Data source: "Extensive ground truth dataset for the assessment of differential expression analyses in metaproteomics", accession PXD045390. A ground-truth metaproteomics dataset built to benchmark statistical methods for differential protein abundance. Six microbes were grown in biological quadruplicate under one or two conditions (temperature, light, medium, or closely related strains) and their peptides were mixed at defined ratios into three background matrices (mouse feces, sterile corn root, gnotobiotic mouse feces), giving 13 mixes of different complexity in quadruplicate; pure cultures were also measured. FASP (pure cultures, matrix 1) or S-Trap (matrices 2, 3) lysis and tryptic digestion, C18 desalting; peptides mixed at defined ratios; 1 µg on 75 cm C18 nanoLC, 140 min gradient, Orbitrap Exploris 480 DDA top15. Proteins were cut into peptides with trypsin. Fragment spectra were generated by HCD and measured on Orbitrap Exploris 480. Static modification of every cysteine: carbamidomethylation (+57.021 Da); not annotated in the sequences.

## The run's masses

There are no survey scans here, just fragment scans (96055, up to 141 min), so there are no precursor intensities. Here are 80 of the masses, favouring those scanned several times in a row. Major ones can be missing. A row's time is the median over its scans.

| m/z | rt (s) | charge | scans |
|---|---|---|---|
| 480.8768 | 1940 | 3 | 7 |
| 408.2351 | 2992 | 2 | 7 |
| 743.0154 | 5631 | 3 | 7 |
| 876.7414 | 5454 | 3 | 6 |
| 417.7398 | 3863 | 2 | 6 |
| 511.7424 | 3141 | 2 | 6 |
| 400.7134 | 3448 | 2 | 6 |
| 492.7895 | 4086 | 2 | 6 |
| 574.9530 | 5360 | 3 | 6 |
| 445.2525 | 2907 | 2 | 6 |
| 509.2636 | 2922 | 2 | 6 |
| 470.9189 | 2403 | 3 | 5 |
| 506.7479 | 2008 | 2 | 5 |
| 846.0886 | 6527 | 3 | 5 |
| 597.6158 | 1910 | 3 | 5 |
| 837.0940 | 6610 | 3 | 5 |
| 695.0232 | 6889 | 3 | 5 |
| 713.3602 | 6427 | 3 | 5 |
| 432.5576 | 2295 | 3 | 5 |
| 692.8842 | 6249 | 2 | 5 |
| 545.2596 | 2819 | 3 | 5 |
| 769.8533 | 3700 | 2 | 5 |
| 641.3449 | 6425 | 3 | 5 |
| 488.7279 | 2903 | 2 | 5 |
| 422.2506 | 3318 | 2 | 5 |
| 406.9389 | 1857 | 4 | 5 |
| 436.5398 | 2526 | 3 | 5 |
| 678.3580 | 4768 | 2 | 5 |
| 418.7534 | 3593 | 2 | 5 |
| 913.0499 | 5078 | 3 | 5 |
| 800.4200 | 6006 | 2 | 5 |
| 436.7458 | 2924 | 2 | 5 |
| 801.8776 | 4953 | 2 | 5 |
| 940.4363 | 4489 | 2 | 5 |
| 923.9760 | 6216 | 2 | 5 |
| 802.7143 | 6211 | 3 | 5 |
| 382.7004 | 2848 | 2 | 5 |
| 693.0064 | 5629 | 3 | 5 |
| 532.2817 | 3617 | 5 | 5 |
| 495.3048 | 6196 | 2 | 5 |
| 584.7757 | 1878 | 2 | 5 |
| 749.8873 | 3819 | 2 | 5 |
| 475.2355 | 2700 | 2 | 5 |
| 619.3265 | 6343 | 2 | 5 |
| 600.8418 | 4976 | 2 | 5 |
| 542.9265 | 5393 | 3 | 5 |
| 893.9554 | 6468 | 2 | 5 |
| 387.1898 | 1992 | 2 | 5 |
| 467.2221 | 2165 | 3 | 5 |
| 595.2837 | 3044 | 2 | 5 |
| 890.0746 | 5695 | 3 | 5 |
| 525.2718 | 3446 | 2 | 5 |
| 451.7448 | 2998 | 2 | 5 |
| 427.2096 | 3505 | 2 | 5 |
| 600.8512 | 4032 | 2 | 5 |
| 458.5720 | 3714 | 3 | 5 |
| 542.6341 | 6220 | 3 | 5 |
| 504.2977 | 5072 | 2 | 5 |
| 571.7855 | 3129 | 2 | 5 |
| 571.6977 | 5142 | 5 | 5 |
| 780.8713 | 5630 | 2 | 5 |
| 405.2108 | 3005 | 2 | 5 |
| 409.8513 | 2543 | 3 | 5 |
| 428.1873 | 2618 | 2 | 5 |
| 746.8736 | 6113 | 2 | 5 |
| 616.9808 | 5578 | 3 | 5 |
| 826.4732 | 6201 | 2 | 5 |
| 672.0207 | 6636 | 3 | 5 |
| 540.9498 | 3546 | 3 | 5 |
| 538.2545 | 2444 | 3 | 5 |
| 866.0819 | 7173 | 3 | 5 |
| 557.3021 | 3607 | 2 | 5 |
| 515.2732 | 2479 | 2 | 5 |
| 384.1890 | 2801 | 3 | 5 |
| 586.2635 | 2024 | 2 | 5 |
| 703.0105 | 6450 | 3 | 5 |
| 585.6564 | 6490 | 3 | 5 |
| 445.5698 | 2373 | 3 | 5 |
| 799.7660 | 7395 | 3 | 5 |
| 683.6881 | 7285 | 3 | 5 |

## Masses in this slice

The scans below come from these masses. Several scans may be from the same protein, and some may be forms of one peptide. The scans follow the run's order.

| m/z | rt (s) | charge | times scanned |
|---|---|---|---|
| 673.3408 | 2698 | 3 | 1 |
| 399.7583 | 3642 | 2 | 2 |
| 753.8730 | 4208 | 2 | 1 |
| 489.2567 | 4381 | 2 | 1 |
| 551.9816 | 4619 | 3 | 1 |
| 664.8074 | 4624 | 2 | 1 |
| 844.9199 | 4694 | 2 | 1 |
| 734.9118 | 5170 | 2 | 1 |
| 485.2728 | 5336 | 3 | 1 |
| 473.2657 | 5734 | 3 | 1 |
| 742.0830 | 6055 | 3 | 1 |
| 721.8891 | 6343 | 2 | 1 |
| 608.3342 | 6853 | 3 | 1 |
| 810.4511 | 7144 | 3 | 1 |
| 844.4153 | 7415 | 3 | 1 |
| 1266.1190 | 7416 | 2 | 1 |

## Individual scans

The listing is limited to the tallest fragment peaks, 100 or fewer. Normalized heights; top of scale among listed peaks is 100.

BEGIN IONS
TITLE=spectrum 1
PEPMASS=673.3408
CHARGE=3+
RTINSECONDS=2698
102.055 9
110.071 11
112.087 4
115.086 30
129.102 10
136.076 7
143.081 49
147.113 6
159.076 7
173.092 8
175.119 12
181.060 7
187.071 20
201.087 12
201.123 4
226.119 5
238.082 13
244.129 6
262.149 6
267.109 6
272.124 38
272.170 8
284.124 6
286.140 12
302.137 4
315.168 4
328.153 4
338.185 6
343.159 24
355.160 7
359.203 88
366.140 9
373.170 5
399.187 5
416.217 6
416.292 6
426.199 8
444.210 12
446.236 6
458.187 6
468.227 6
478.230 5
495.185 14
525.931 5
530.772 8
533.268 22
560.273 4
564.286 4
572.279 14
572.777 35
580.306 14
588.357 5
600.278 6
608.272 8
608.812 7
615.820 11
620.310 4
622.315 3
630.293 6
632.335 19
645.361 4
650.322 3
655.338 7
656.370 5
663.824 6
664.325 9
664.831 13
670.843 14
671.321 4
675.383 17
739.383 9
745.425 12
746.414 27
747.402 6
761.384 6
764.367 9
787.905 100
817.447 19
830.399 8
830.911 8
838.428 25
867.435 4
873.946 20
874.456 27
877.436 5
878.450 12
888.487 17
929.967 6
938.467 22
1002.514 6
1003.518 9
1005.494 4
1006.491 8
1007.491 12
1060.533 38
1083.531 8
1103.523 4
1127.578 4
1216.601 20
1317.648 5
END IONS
Hits:
1) AAEATPHGRPIELSNDPSR [almost certain]
From: Nitrile hydratase beta subunit-like N-terminal domain-containing protein (RL3237, Q1MEA2, Rhizobium johnstonii)
Fragment ions: y1 175.119; y2 262.149; y3 359.203; y10 1127.578; y10++ 564.286; y12++ 670.843; y13++ 739.383; y14++ 787.905; y15++ 838.428; y16++ 873.946; y17++ 938.467; b2 143.081; b3 272.124; b4 343.159; b5 444.210; b12++ 615.820; b16++ 830.399; y17-NH3++ 929.967; b5-H2O 426.199; b15-NH3++ 764.367; a2 115.086; a3 244.129; a4 315.168; internal AT 173.092; internal AE 201.087; internal LS 201.123; internal AEAT 373.170; internal EATP 399.187; imm(E) 102.055; imm(H) 110.071; imm(R-NH3) 112.087
Probably mixed in: DAVGDAAASGDLRK (2+), giving y1 147.113; b2 187.071; b3 286.140; b5 458.187; y7 746.414; y8 817.447; y9 888.487; y10 1003.518; y11 1060.533

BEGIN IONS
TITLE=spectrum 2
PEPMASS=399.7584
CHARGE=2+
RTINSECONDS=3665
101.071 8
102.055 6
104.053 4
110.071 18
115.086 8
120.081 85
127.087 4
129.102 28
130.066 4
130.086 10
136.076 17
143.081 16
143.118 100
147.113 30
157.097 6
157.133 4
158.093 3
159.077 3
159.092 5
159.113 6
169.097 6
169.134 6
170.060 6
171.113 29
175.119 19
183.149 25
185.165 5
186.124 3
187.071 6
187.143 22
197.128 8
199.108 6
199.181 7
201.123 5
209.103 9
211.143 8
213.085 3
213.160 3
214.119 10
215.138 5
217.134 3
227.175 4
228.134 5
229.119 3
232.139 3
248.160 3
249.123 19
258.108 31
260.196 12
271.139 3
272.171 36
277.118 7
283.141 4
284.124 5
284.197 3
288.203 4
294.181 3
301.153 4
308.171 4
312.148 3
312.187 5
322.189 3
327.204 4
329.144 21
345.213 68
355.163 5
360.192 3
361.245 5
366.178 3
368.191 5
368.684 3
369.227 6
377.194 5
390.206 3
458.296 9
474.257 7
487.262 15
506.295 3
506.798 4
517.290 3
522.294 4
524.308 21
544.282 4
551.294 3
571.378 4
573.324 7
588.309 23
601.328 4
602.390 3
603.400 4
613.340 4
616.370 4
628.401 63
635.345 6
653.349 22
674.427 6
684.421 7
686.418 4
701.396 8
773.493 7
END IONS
Hits:
1) AVGLIPTK [almost certain]
From: Type I restriction-modification system specificity subunit (hsdSp11, Q1M6T9, Rhizobium johnstonii)
Fragment ions: y1 147.113; y2 248.160; y3 345.213; y4 458.296; y5 571.378; y6 628.401; b2 171.113; b3 228.134; y1-H2O 129.102; y1-NH3 130.086; y3-H2O 327.204; a2 143.118; internal GLI 284.197

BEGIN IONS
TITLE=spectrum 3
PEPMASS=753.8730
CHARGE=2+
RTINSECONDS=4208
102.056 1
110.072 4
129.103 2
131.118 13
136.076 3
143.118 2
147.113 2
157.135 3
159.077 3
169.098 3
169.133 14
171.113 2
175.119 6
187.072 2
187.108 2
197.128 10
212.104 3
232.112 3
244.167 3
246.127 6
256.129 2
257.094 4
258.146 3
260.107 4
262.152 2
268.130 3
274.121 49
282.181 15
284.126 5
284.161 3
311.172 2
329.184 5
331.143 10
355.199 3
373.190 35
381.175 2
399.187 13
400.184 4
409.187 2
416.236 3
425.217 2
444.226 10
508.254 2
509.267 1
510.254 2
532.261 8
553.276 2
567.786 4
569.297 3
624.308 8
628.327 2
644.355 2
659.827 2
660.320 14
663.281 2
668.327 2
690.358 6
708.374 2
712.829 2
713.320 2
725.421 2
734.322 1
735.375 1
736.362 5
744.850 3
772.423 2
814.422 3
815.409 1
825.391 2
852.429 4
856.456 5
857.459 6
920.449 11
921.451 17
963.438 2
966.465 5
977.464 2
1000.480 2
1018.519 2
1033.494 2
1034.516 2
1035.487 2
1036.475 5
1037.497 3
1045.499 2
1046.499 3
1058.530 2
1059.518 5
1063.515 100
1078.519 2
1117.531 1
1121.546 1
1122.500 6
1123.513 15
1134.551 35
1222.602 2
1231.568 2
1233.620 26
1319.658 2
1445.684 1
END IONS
Hits:
1) LCVAPNVEAQYSR [almost certain]
From: Type I restriction-modification system specificity subunit (hsdSp11, Q1M6T9, Rhizobium johnstonii)
Fragment ions: y1 175.119; y2 262.152; y3 425.217; y4 553.276; y5 624.308; y7 852.429; y8 966.465; y9 1063.515; y9++ 532.261; y10 1134.551; y10++ 567.786; y11 1233.620; b2 274.121; b3 373.190; b4 444.226; y9-H2O 1045.499; y9-NH3 1046.499; y10-NH3 1117.531; a2 246.127; internal VA-CO 143.118; internal AP 169.098; internal VA 171.113; internal PN 212.104; internal CV-CO 232.112; internal CV 260.107; internal PNV 311.172; internal CVA 331.143; imm(E) 102.056; imm(Y) 136.076
Probably mixed in: GEPVSDPDSIVSM(+15.99)R (2+), giving b2 187.072; b3 284.126; y3 409.187; y4 508.254; y6 708.374; y8 920.449

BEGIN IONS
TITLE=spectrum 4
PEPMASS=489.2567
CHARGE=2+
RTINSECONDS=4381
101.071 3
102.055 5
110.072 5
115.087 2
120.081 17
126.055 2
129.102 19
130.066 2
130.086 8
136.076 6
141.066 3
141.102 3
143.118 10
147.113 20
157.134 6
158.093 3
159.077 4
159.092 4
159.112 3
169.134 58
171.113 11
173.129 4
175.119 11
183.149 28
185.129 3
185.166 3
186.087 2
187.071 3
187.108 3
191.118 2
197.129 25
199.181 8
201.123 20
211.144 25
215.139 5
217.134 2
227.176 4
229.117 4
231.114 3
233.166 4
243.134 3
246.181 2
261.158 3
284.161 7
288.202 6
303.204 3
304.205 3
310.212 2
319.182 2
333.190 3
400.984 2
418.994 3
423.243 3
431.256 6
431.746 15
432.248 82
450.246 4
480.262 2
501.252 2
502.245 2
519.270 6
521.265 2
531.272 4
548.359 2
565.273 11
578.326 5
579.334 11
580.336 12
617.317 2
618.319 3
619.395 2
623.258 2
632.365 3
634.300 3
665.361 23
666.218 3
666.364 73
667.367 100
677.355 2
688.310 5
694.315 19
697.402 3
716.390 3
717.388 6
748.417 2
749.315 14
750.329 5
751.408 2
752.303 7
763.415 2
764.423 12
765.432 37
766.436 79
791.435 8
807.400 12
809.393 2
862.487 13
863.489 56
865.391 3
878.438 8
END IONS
Hits:
1) VAIEDAFGR [highly likely]
From: HTH-type transcriptional regulator TtuA (pRL80032, Q1M9H6, Rhizobium johnstonii)
Fragment ions: y1 175.119; y4 450.246; y5 565.273; y6 694.315; y7 807.400; y8 878.438; b2 171.113; y1-NH3 158.093; a2 143.118; imm(E) 102.055; imm(F) 120.081
Probably mixed in: LPVSFGAGVK (2+), giving y1 147.113; b2 211.144; y2 246.181; y3 303.204; b3 310.212; y6 578.326; y7 665.361

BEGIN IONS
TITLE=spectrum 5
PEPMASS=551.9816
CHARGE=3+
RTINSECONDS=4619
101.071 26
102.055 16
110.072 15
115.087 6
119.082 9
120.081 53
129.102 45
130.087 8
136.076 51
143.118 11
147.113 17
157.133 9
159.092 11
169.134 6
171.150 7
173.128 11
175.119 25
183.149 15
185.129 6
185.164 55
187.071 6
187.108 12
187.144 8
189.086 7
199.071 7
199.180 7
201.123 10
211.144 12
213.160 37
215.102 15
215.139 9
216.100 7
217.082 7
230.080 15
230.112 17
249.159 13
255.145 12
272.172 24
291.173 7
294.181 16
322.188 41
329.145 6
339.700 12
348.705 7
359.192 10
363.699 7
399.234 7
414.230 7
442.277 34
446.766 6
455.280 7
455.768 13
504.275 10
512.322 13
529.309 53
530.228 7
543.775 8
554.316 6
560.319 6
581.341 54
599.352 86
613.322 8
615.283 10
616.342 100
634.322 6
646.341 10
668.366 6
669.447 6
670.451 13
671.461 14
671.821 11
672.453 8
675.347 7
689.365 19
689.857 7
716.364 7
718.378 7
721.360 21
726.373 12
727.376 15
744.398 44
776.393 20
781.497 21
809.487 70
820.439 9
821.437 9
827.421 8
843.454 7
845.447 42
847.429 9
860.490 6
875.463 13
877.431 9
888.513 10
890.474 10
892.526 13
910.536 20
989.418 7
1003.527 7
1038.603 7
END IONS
Hits:
1) RLEISPLTQSSGLPR [almost certain]
From: Nitrile hydratase beta subunit-like N-terminal domain-containing protein (RL3237, Q1MEA2, Rhizobium johnstonii)
Fragment ions: y1 175.119; y2 272.172; y4 442.277; y5 529.309; y6 616.342; y7 744.398; y8 845.447; b3 399.234; b4 512.322; b5 599.352; b6++ 348.705; b7 809.487; b8 910.536; b8++ 455.768; b9 1038.603; y2-NH3 255.145; y7-NH3 727.376; y7-H2O++ 363.699; b5-H2O 581.341; b5-H2O++ 291.173; b6-H2O++ 339.700; b8-H2O 892.526; b8-H2O++ 446.766; b10-H2O++ 554.316; a7 781.497; internal IS-CO 173.128; internal PL-CO 183.149; internal LT-CO 187.144; internal IS 201.123; internal PL 211.144; internal LT 215.139; internal QS 216.100; internal TQ 230.112; imm(Q) 101.071; imm(E) 102.055

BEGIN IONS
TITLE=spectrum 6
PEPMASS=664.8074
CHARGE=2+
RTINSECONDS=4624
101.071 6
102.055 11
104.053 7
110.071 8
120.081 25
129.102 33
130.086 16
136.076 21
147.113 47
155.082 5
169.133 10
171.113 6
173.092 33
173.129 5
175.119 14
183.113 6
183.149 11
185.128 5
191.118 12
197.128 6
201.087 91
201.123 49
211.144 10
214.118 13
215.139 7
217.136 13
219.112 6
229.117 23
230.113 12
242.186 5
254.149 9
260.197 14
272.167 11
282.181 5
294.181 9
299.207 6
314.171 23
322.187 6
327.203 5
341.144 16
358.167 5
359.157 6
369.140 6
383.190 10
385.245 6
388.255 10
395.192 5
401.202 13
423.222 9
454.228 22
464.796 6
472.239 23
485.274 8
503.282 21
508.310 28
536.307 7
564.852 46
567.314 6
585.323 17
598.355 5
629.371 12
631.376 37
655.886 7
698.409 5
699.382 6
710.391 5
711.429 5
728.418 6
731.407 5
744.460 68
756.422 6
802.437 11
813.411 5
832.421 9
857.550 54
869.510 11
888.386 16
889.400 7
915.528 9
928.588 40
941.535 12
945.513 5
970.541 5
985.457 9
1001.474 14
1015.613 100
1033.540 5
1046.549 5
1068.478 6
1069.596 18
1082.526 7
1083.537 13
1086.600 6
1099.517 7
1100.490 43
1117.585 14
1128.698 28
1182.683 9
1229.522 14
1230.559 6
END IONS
Hits:
1) VEDGDNYLEFK [almost certain]
From: MutT/nudix family protein (RL3992, Q1MC50, Rhizobium johnstonii)
Fragment ions: y1 147.113; y2 294.181; y3 423.222; y4 536.307; y6 813.411; y8 985.457; y9 1100.490; y10 1229.522; b2 229.117; y1-H2O 129.102; y1-NH3 130.086; a2 201.123; imm(E) 102.055; imm(F) 120.081; imm(Y) 136.076

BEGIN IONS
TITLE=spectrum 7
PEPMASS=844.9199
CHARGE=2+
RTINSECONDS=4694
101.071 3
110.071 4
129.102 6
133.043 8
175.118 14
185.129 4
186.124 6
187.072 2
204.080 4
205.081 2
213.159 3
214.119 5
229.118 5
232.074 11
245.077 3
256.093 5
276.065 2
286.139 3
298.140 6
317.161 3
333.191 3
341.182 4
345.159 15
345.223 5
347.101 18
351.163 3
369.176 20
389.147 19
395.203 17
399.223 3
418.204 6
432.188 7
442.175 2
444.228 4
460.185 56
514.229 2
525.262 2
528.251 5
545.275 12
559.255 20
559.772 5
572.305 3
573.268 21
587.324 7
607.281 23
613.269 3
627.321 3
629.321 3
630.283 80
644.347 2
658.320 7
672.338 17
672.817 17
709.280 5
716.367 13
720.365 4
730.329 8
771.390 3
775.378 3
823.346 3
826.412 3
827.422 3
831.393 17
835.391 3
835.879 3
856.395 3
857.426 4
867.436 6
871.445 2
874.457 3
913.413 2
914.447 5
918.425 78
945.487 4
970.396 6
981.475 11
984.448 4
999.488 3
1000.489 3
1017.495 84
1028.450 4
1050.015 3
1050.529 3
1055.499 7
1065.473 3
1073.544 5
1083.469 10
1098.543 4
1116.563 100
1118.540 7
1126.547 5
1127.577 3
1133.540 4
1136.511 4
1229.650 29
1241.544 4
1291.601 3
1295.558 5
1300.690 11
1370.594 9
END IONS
Hits:
1) IDCAIVVSDENQGLR [almost certain]
From: HTH-type transcriptional regulator TtuA (pRL80032, Q1M9H6, Rhizobium johnstonii)
Fragment ions: y1 175.118; y3 345.223; y5 587.324; y6 716.367; y7 831.393; y8 918.425; y9 1017.495; y10 1116.563; y11 1229.650; y12 1300.690; b2 229.118; b3 389.147; b4 460.185; b5 573.268; b6 672.338; y9-H2O 999.488; y10-H2O 1098.543; b4-H2O 442.175; a4 432.188; a5 545.275; internal AI 185.129; internal CA-CO 204.080; internal IV 213.159; internal CA 232.074; internal DE 245.077; internal DC 276.065; internal CAI 345.159; internal DCA 347.101; internal CAIV 444.228; imm(Q) 101.071; imm(C(cam)) 133.043; y9-H2O M+1 1000.489

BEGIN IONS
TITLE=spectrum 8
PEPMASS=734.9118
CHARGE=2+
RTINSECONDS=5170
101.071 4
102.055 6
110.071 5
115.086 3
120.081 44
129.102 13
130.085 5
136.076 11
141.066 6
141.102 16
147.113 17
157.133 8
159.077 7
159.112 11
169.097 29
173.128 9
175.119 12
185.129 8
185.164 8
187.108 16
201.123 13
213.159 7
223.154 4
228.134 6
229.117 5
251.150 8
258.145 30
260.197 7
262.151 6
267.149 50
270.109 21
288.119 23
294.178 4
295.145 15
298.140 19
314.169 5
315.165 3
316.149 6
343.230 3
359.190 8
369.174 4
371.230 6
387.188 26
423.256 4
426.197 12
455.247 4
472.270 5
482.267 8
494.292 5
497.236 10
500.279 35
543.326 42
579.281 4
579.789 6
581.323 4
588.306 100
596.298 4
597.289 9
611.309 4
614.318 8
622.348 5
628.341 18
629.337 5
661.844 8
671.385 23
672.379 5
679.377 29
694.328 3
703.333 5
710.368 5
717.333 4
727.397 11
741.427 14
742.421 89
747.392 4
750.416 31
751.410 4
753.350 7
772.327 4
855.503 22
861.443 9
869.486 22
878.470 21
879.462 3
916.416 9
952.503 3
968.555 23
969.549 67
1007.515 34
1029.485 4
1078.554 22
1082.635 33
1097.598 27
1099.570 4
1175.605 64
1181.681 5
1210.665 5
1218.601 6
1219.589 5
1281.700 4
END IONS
Hits:
1) ASEVLNIAQPALSR [almost certain]
From: HTH-type transcriptional regulator TtuA (pRL80032, Q1M9H6, Rhizobium johnstonii)
Fragment ions: y1 175.119; y2 262.151; y5 543.326; y6 671.385; y7 742.421; y8 855.503; y9 969.549; y10 1082.635; b2 159.077; b3 288.119; b4 387.188; b6 614.318; b7 727.397; b2-H2O 141.066; b3-H2O 270.109; b4-H2O 369.174; b5-H2O 482.267; b6-NH3 597.289; b7-NH3 710.368; internal SEV-H2O 298.140; internal SEV 316.149; imm(Q) 101.071; imm(E) 102.055
Probably mixed in: FFPAEQAGGAAYLK (2+), giving y1 147.113; y2 260.197; b2 295.145; y7 679.377; y8 750.416; y9 878.470; y10 1007.515; y11 1078.554; y12 1175.605

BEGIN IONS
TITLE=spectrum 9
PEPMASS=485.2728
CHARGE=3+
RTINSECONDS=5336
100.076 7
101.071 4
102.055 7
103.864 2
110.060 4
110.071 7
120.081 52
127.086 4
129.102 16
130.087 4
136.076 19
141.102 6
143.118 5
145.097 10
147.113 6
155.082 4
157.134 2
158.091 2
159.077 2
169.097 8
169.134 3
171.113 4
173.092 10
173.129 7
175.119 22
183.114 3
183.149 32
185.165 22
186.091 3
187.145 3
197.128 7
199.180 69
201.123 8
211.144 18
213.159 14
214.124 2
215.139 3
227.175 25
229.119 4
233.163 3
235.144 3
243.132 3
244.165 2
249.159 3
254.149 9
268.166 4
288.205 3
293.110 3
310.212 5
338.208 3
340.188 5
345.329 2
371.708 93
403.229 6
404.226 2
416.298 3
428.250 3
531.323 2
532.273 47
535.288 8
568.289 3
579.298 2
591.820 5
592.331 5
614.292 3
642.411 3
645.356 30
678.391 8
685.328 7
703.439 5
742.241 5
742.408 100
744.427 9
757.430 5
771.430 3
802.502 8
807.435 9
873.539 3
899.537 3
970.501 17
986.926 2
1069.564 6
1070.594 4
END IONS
Hits:
1) ATVLVYEFDKLR [almost certain]
From: HTH-type transcriptional regulator TtuA (pRL80032, Q1M9H6, Rhizobium johnstonii)
Fragment ions: y1 175.119; y2 288.205; y3 416.298; y4 531.323; y5 678.391; y6 807.435; y6++ 404.226; y7 970.501; y8 1069.564; y8++ 535.288; y9++ 591.820; b2 173.092; y1-NH3 158.091; b2-H2O 155.082; b3-H2O 254.149; a2 145.097; a3 244.165; imm(E) 102.055; imm(F) 120.081; imm(Y) 136.076

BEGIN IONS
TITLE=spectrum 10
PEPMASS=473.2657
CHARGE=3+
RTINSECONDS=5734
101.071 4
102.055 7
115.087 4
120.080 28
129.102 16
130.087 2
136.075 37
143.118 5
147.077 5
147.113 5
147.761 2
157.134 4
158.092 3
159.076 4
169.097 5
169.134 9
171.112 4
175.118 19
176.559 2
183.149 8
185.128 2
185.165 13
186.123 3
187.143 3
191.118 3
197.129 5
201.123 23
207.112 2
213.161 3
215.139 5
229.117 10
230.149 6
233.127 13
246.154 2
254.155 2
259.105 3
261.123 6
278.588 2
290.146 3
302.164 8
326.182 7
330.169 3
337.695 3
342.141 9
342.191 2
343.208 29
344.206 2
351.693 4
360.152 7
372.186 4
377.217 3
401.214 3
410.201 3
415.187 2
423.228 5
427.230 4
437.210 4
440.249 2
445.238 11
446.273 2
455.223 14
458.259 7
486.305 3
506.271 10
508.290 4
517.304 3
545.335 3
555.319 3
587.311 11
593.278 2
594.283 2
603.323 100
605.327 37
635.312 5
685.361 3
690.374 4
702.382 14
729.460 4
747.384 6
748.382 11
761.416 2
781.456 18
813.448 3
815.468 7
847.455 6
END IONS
Hits:
1) DLTKFPIPYPAR [almost certain]
From: Type I restriction-modification system specificity subunit (hsdSp11, Q1M6T9, Rhizobium johnstonii)
Fragment ions: y1 175.118; y2 246.154; y3 343.208; y4 506.271; y5 603.323; y5++ 302.164; b2 229.117; b3 330.169; b4 458.259; b5 605.327; b6 702.382; b6++ 351.693; b7 815.468; y1-NH3 158.092; y3-NH3 326.182; b4-H2O 440.249; b5-H2O 587.311; a2 201.123; internal PA 169.097; internal LT-CO 187.143; internal LT-H2O 197.129; internal LT 215.139; internal TK 230.149; internal PY-CO 233.127; internal PY 261.123; internal TKF 377.217; internal KFPI 486.305; imm(F) 120.080; imm(Y) 136.075

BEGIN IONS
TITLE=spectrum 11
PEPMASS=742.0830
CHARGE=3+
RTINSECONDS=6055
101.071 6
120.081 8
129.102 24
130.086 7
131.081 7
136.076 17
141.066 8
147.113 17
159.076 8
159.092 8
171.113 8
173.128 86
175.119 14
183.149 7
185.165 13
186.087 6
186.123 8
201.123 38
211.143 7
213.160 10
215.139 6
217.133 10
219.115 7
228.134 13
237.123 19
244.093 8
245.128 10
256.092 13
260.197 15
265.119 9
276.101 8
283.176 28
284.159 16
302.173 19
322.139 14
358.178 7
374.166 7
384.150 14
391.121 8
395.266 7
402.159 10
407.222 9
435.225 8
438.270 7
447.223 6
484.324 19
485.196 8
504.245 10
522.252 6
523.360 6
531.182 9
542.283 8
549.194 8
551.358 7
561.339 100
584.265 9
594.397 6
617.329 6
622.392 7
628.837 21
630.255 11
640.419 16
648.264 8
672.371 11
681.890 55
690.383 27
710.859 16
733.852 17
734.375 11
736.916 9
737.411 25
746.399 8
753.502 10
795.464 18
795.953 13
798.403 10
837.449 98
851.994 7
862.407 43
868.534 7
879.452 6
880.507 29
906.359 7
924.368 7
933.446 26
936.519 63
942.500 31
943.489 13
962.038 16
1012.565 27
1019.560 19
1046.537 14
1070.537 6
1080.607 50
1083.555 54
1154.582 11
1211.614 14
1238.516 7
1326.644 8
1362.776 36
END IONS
Hits:
1) SITYGIVQPGKPDDIGVPIVR [almost certain]
From: Type I restriction-modification system specificity subunit (hsdSp11, Q1M6T9, Rhizobium johnstonii)
Fragment ions: y1 175.119; y4 484.324; y6 640.419; y7 753.502; y8 868.534; y10 1080.607; y13 1362.776; y13++ 681.890; y15++ 795.464; y16++ 851.994; y17++ 880.507; y18++ 962.038; y19++ 1012.565; b2 201.123; b3 302.173; b5 522.252; y14-H2O++ 736.916; y14-NH3++ 737.411; b3-H2O 284.159; b4-H2O 447.223; b5-H2O 504.245; b6-H2O 617.329; b9-NH3 942.500; a2 173.128; internal PGK 283.176; internal TYG 322.139; internal ITYG 435.225; internal IVQP 438.270; imm(Q) 101.071; imm(Y) 136.076
Probably mixed in: GTDGAM(+15.99)VFEPGFLK (2+), giving y1 147.113; b2 159.076; y2 260.197; b5 402.159; y5 561.339; b7 648.264; y6 690.383; y7 837.449; y8 936.519; y9 1083.555; y11 1211.614; y12 1326.644

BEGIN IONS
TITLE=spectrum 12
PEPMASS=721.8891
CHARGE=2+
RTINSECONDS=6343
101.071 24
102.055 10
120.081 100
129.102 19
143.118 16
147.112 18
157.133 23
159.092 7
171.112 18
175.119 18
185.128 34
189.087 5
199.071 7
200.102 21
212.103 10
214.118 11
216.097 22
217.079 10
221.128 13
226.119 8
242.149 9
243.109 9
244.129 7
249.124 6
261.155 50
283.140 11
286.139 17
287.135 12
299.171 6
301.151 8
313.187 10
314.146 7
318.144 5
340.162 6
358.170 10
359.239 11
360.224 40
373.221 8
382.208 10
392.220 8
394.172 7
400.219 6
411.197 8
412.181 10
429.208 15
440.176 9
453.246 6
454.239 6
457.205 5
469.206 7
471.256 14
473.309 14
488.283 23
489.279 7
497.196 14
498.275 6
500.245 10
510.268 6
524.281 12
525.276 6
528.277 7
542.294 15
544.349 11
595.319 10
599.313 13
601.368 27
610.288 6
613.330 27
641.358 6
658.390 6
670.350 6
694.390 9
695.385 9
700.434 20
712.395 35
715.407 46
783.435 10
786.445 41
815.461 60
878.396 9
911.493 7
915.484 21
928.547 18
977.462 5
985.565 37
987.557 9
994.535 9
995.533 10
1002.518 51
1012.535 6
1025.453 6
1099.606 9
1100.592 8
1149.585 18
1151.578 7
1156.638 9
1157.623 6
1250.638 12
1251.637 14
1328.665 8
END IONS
Hits: none found
Part of the spectrum fits: LASQAAAVAQTFSEAGNAIVNK (3+), giving y1 147.112; b2 185.128; y2 261.155; y3 360.224; b4 400.219; b5 471.256; y4 473.309; b6 542.294; y5 544.349; b7 613.330; y6 658.390; b8 712.395; y7 715.407; b9 783.435; y8 786.445; b10 911.493; y9 915.484; y10 1002.518; y11 1149.585; y12 1250.638

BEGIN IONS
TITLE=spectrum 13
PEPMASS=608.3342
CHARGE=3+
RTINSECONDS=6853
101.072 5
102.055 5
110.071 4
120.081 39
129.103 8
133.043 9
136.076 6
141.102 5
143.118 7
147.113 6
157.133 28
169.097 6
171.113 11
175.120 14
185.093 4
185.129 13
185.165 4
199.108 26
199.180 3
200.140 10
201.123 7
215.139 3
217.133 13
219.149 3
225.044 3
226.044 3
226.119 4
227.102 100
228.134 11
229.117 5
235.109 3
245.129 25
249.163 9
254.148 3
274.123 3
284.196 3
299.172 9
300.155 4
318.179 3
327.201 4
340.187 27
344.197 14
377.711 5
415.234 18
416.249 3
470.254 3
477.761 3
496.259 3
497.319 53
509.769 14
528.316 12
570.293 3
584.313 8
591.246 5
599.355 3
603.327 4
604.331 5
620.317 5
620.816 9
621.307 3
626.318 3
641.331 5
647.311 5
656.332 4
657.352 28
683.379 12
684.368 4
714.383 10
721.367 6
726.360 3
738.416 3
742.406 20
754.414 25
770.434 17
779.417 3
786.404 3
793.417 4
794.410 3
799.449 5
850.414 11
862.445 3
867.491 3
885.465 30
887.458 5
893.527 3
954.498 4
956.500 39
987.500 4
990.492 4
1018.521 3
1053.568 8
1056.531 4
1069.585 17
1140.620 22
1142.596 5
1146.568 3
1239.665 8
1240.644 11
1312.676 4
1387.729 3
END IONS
Hits:
1) PEIPFVALADLCPPKR [almost certain]
From: Type I restriction-modification system specificity subunit (hsdSp11, Q1M6T9, Rhizobium johnstonii)
Fragment ions: y1 175.120; y4 497.319; y4++ 249.163; y5 657.352; y6 770.434; y7 885.465; y8 956.500; y9 1069.585; y10 1140.620; y13++ 742.406; b2 227.102; b3 340.187; b5 584.313; b6 683.379; b7 754.414; b8 867.491; b10 1053.568; a2 199.108; internal VA-CO 143.118; internal AL-CO 157.133; internal VA 171.113; internal AL 185.129; internal DL-CO 201.123; internal PF-CO 217.133; internal DL 229.117; internal PF 245.129; internal LC 274.123; internal VAL 284.196; internal LAD 300.155; internal FVA 318.179; internal PFV 344.197; internal PFVA 415.234; internal PFVAL 528.316; internal PFVALA 599.355; imm(E) 102.055; imm(F) 120.081; imm(C(cam)) 133.043

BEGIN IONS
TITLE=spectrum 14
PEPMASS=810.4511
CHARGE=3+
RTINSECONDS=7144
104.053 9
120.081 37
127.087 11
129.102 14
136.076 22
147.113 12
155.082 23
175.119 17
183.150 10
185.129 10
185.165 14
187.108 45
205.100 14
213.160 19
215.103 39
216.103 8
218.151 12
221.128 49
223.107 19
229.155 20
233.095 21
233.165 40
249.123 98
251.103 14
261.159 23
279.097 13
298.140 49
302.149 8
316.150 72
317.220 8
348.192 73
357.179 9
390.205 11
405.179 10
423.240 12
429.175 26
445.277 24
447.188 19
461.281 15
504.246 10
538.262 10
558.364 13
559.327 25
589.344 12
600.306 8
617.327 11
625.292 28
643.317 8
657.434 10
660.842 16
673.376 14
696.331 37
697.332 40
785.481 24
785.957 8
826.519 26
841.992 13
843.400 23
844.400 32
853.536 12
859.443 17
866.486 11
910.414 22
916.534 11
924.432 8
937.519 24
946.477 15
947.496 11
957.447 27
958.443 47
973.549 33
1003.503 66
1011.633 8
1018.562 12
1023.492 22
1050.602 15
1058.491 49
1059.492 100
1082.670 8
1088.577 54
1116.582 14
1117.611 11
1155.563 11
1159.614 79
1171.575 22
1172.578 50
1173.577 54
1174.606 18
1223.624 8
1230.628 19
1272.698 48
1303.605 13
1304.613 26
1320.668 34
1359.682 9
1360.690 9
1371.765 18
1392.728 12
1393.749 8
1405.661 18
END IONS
Hits:
1) YDLNQLLTLDSAAGKPLILTNR [about even]
From: HTH-type transcriptional regulator TtuA (pRL80032, Q1M9H6, Rhizobium johnstonii), if the peptide is right
Fragment ions: y1 175.119; y3 390.205; y7 826.519; y9 1011.633; y10 1082.670; y16++ 841.992; b2 279.097; b10-NH3 1172.578; a2 251.103; imm(Y) 136.076; b10-NH3 M+1 1173.577
Probably mixed in: TFVLADGMQVLGAGLK (2+), giving y1 147.113; b2 249.123; y3 317.220; b3 348.192; y5 445.277; y6 558.364; y7 657.434; y10 973.549; y11 1088.577; y12 1159.614; y13 1272.698; b14 1360.690; y14 1371.765

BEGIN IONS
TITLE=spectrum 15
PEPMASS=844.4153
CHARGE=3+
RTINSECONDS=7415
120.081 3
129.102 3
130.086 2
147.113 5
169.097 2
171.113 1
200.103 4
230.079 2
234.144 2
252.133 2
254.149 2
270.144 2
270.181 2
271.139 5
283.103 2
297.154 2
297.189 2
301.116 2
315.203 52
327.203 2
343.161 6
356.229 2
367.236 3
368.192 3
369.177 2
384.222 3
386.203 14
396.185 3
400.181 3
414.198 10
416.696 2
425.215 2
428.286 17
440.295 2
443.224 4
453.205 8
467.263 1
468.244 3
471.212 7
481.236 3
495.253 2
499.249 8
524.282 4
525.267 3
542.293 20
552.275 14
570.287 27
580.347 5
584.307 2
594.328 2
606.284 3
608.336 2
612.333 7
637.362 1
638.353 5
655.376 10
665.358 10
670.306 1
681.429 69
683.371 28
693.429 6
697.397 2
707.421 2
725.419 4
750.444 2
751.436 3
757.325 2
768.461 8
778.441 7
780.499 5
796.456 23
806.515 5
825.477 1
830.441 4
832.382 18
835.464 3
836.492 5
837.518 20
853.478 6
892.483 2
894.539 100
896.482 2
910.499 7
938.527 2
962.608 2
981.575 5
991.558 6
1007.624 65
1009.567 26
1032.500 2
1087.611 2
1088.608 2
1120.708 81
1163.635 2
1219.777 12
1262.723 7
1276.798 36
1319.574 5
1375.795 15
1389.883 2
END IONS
Hits:
1) AQALADLFPATLGDDSLPEGWESK [highly likely]
From: Type I restriction-modification system specificity subunit (hsdSp11, Q1M6T9, Rhizobium johnstonii)
Fragment ions: y1 147.113; y2 234.144; y5 606.284; y7 832.382; y7++ 416.696; y9 1032.500; y12 1319.574; b2 200.103; b3 271.139; b4 384.222; b6 570.287; b7 683.371; b8 830.441; y1-H2O 129.102; y1-NH3 130.086; b6-H2O 552.275; b7-H2O 665.358; a4 356.229; a6 542.293; a7 655.376; imm(F) 120.081

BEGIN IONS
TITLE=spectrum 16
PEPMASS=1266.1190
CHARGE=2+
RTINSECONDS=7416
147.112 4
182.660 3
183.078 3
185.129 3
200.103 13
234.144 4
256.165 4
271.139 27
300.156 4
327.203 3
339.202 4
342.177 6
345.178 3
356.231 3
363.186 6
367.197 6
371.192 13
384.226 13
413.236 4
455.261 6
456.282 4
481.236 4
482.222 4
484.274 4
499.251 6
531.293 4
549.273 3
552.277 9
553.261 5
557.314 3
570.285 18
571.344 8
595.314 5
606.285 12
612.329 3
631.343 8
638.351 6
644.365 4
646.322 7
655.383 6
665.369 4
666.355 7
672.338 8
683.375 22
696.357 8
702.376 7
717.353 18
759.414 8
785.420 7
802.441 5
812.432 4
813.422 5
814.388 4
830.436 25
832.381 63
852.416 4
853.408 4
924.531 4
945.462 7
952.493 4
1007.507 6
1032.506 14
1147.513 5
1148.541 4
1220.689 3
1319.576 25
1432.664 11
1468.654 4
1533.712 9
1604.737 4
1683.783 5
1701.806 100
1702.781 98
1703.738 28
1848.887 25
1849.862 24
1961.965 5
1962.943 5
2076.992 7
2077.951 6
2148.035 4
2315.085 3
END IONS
The same neutral mass as scan 15, at another charge and at about the same time. Shared peaks include that scan's b7, b8, y1, y2, y5, y7, y9 and y12.
Hits:
1) AQALADLFPATLGDDSLPEGWESK [almost certain]
From: Type I restriction-modification system specificity subunit (hsdSp11, Q1M6T9, Rhizobium johnstonii)
Fragment ions: y1 147.112; y2 234.144; y3 363.186; y4 549.273; y5 606.285; y7 832.381; y8 945.462; y9 1032.506; y10 1147.513; y12 1319.576; y13 1432.664; y14 1533.712; y15 1604.737; y16 1701.806; y17 1848.887; y18 1961.965; y19 2076.992; y20 2148.035; b2 200.103; b3 271.139; b4 384.226; b5 455.261; b6 570.285; b7 683.375; b8 830.436; y3-H2O 345.178; y7-H2O 814.388; y16-H2O 1683.783; y22-NH3 2315.085; b2-NH3 183.078; b4-NH3 367.197; b6-H2O 552.277; b6-NH3 553.261; b7-H2O 665.369; b7-NH3 666.355; b8-H2O 812.432; b8-NH3 813.422; a4 356.231; a8 802.441; internal AL 185.129; internal ALA 256.165; internal LAD 300.156; internal ALAD 371.192; internal LADL 413.236

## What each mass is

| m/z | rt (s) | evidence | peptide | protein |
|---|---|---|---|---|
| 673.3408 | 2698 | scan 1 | AAEATPHGRPIELSNDPSR | Nitrile hydratase beta subunit-like N-terminal domain-containing protein (Q1MEA2) |
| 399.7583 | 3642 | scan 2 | AVGLIPTK | hsdSp11 |
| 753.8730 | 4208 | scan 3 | LCVAPNVEAQYSR | hsdSp11 |
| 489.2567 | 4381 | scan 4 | VAIEDAFGR | HTH-type transcriptional regulator TtuA (Q1M9H6) |
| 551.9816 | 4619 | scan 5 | RLEISPLTQSSGLPR | Nitrile hydratase beta subunit-like N-terminal domain-containing protein (Q1MEA2) |
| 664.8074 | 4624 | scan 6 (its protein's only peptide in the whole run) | VEDGDNYLEFK | MutT/nudix family protein (Q1MC50) (rests on one peptide) |
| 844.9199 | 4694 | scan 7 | IDCAIVVSDENQGLR | HTH-type transcriptional regulator TtuA (Q1M9H6) |
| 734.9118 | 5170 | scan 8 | ASEVLNIAQPALSR | HTH-type transcriptional regulator TtuA (Q1M9H6) |
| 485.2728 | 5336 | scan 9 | ATVLVYEFDKLR | HTH-type transcriptional regulator TtuA (Q1M9H6) |
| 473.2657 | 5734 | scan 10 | DLTKFPIPYPAR | hsdSp11 |
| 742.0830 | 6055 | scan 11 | SITYGIVQPGKPDDIGVPIVR | hsdSp11 |
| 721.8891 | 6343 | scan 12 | no label | - |
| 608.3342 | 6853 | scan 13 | PEIPFVALADLCPPKR | hsdSp11 |
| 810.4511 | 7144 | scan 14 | YDLNQLLTLDSAAGKPLILTNR (uncertain) | HTH-type transcriptional regulator TtuA (Q1M9H6), if the peptide is right |
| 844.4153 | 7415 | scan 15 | AQALADLFPATLGDDSLPEGWESK | hsdSp11 |
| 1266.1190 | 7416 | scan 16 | AQALADLFPATLGDDSLPEGWESK | hsdSp11 |

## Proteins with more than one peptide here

- Scans 1 and 5: 2 peptides of Nitrile hydratase beta subunit-like N-terminal domain-containing protein (RL3237, Q1MEA2, Rhizobium johnstonii). These scans cover residues 3-17 and 104-122 of its 122 residues.
- Scans 2, 3, 10, 11, 13, 15 and 16: 6 peptides of Type I restriction-modification system specificity subunit (hsdSp11, Q1M6T9, Rhizobium johnstonii). These scans cover residues 2-38, 53-65, 99-106, 143-154 and 223-246 of its 445 residues.
- Scans 4, 7, 8 and 9: 4 peptides of HTH-type transcriptional regulator TtuA (pRL80032, Q1M9H6, Rhizobium johnstonii). These scans cover residues 21-34, 68-79, 140-154 and 200-208 of its 326 residues. Scan 14 may belong here too.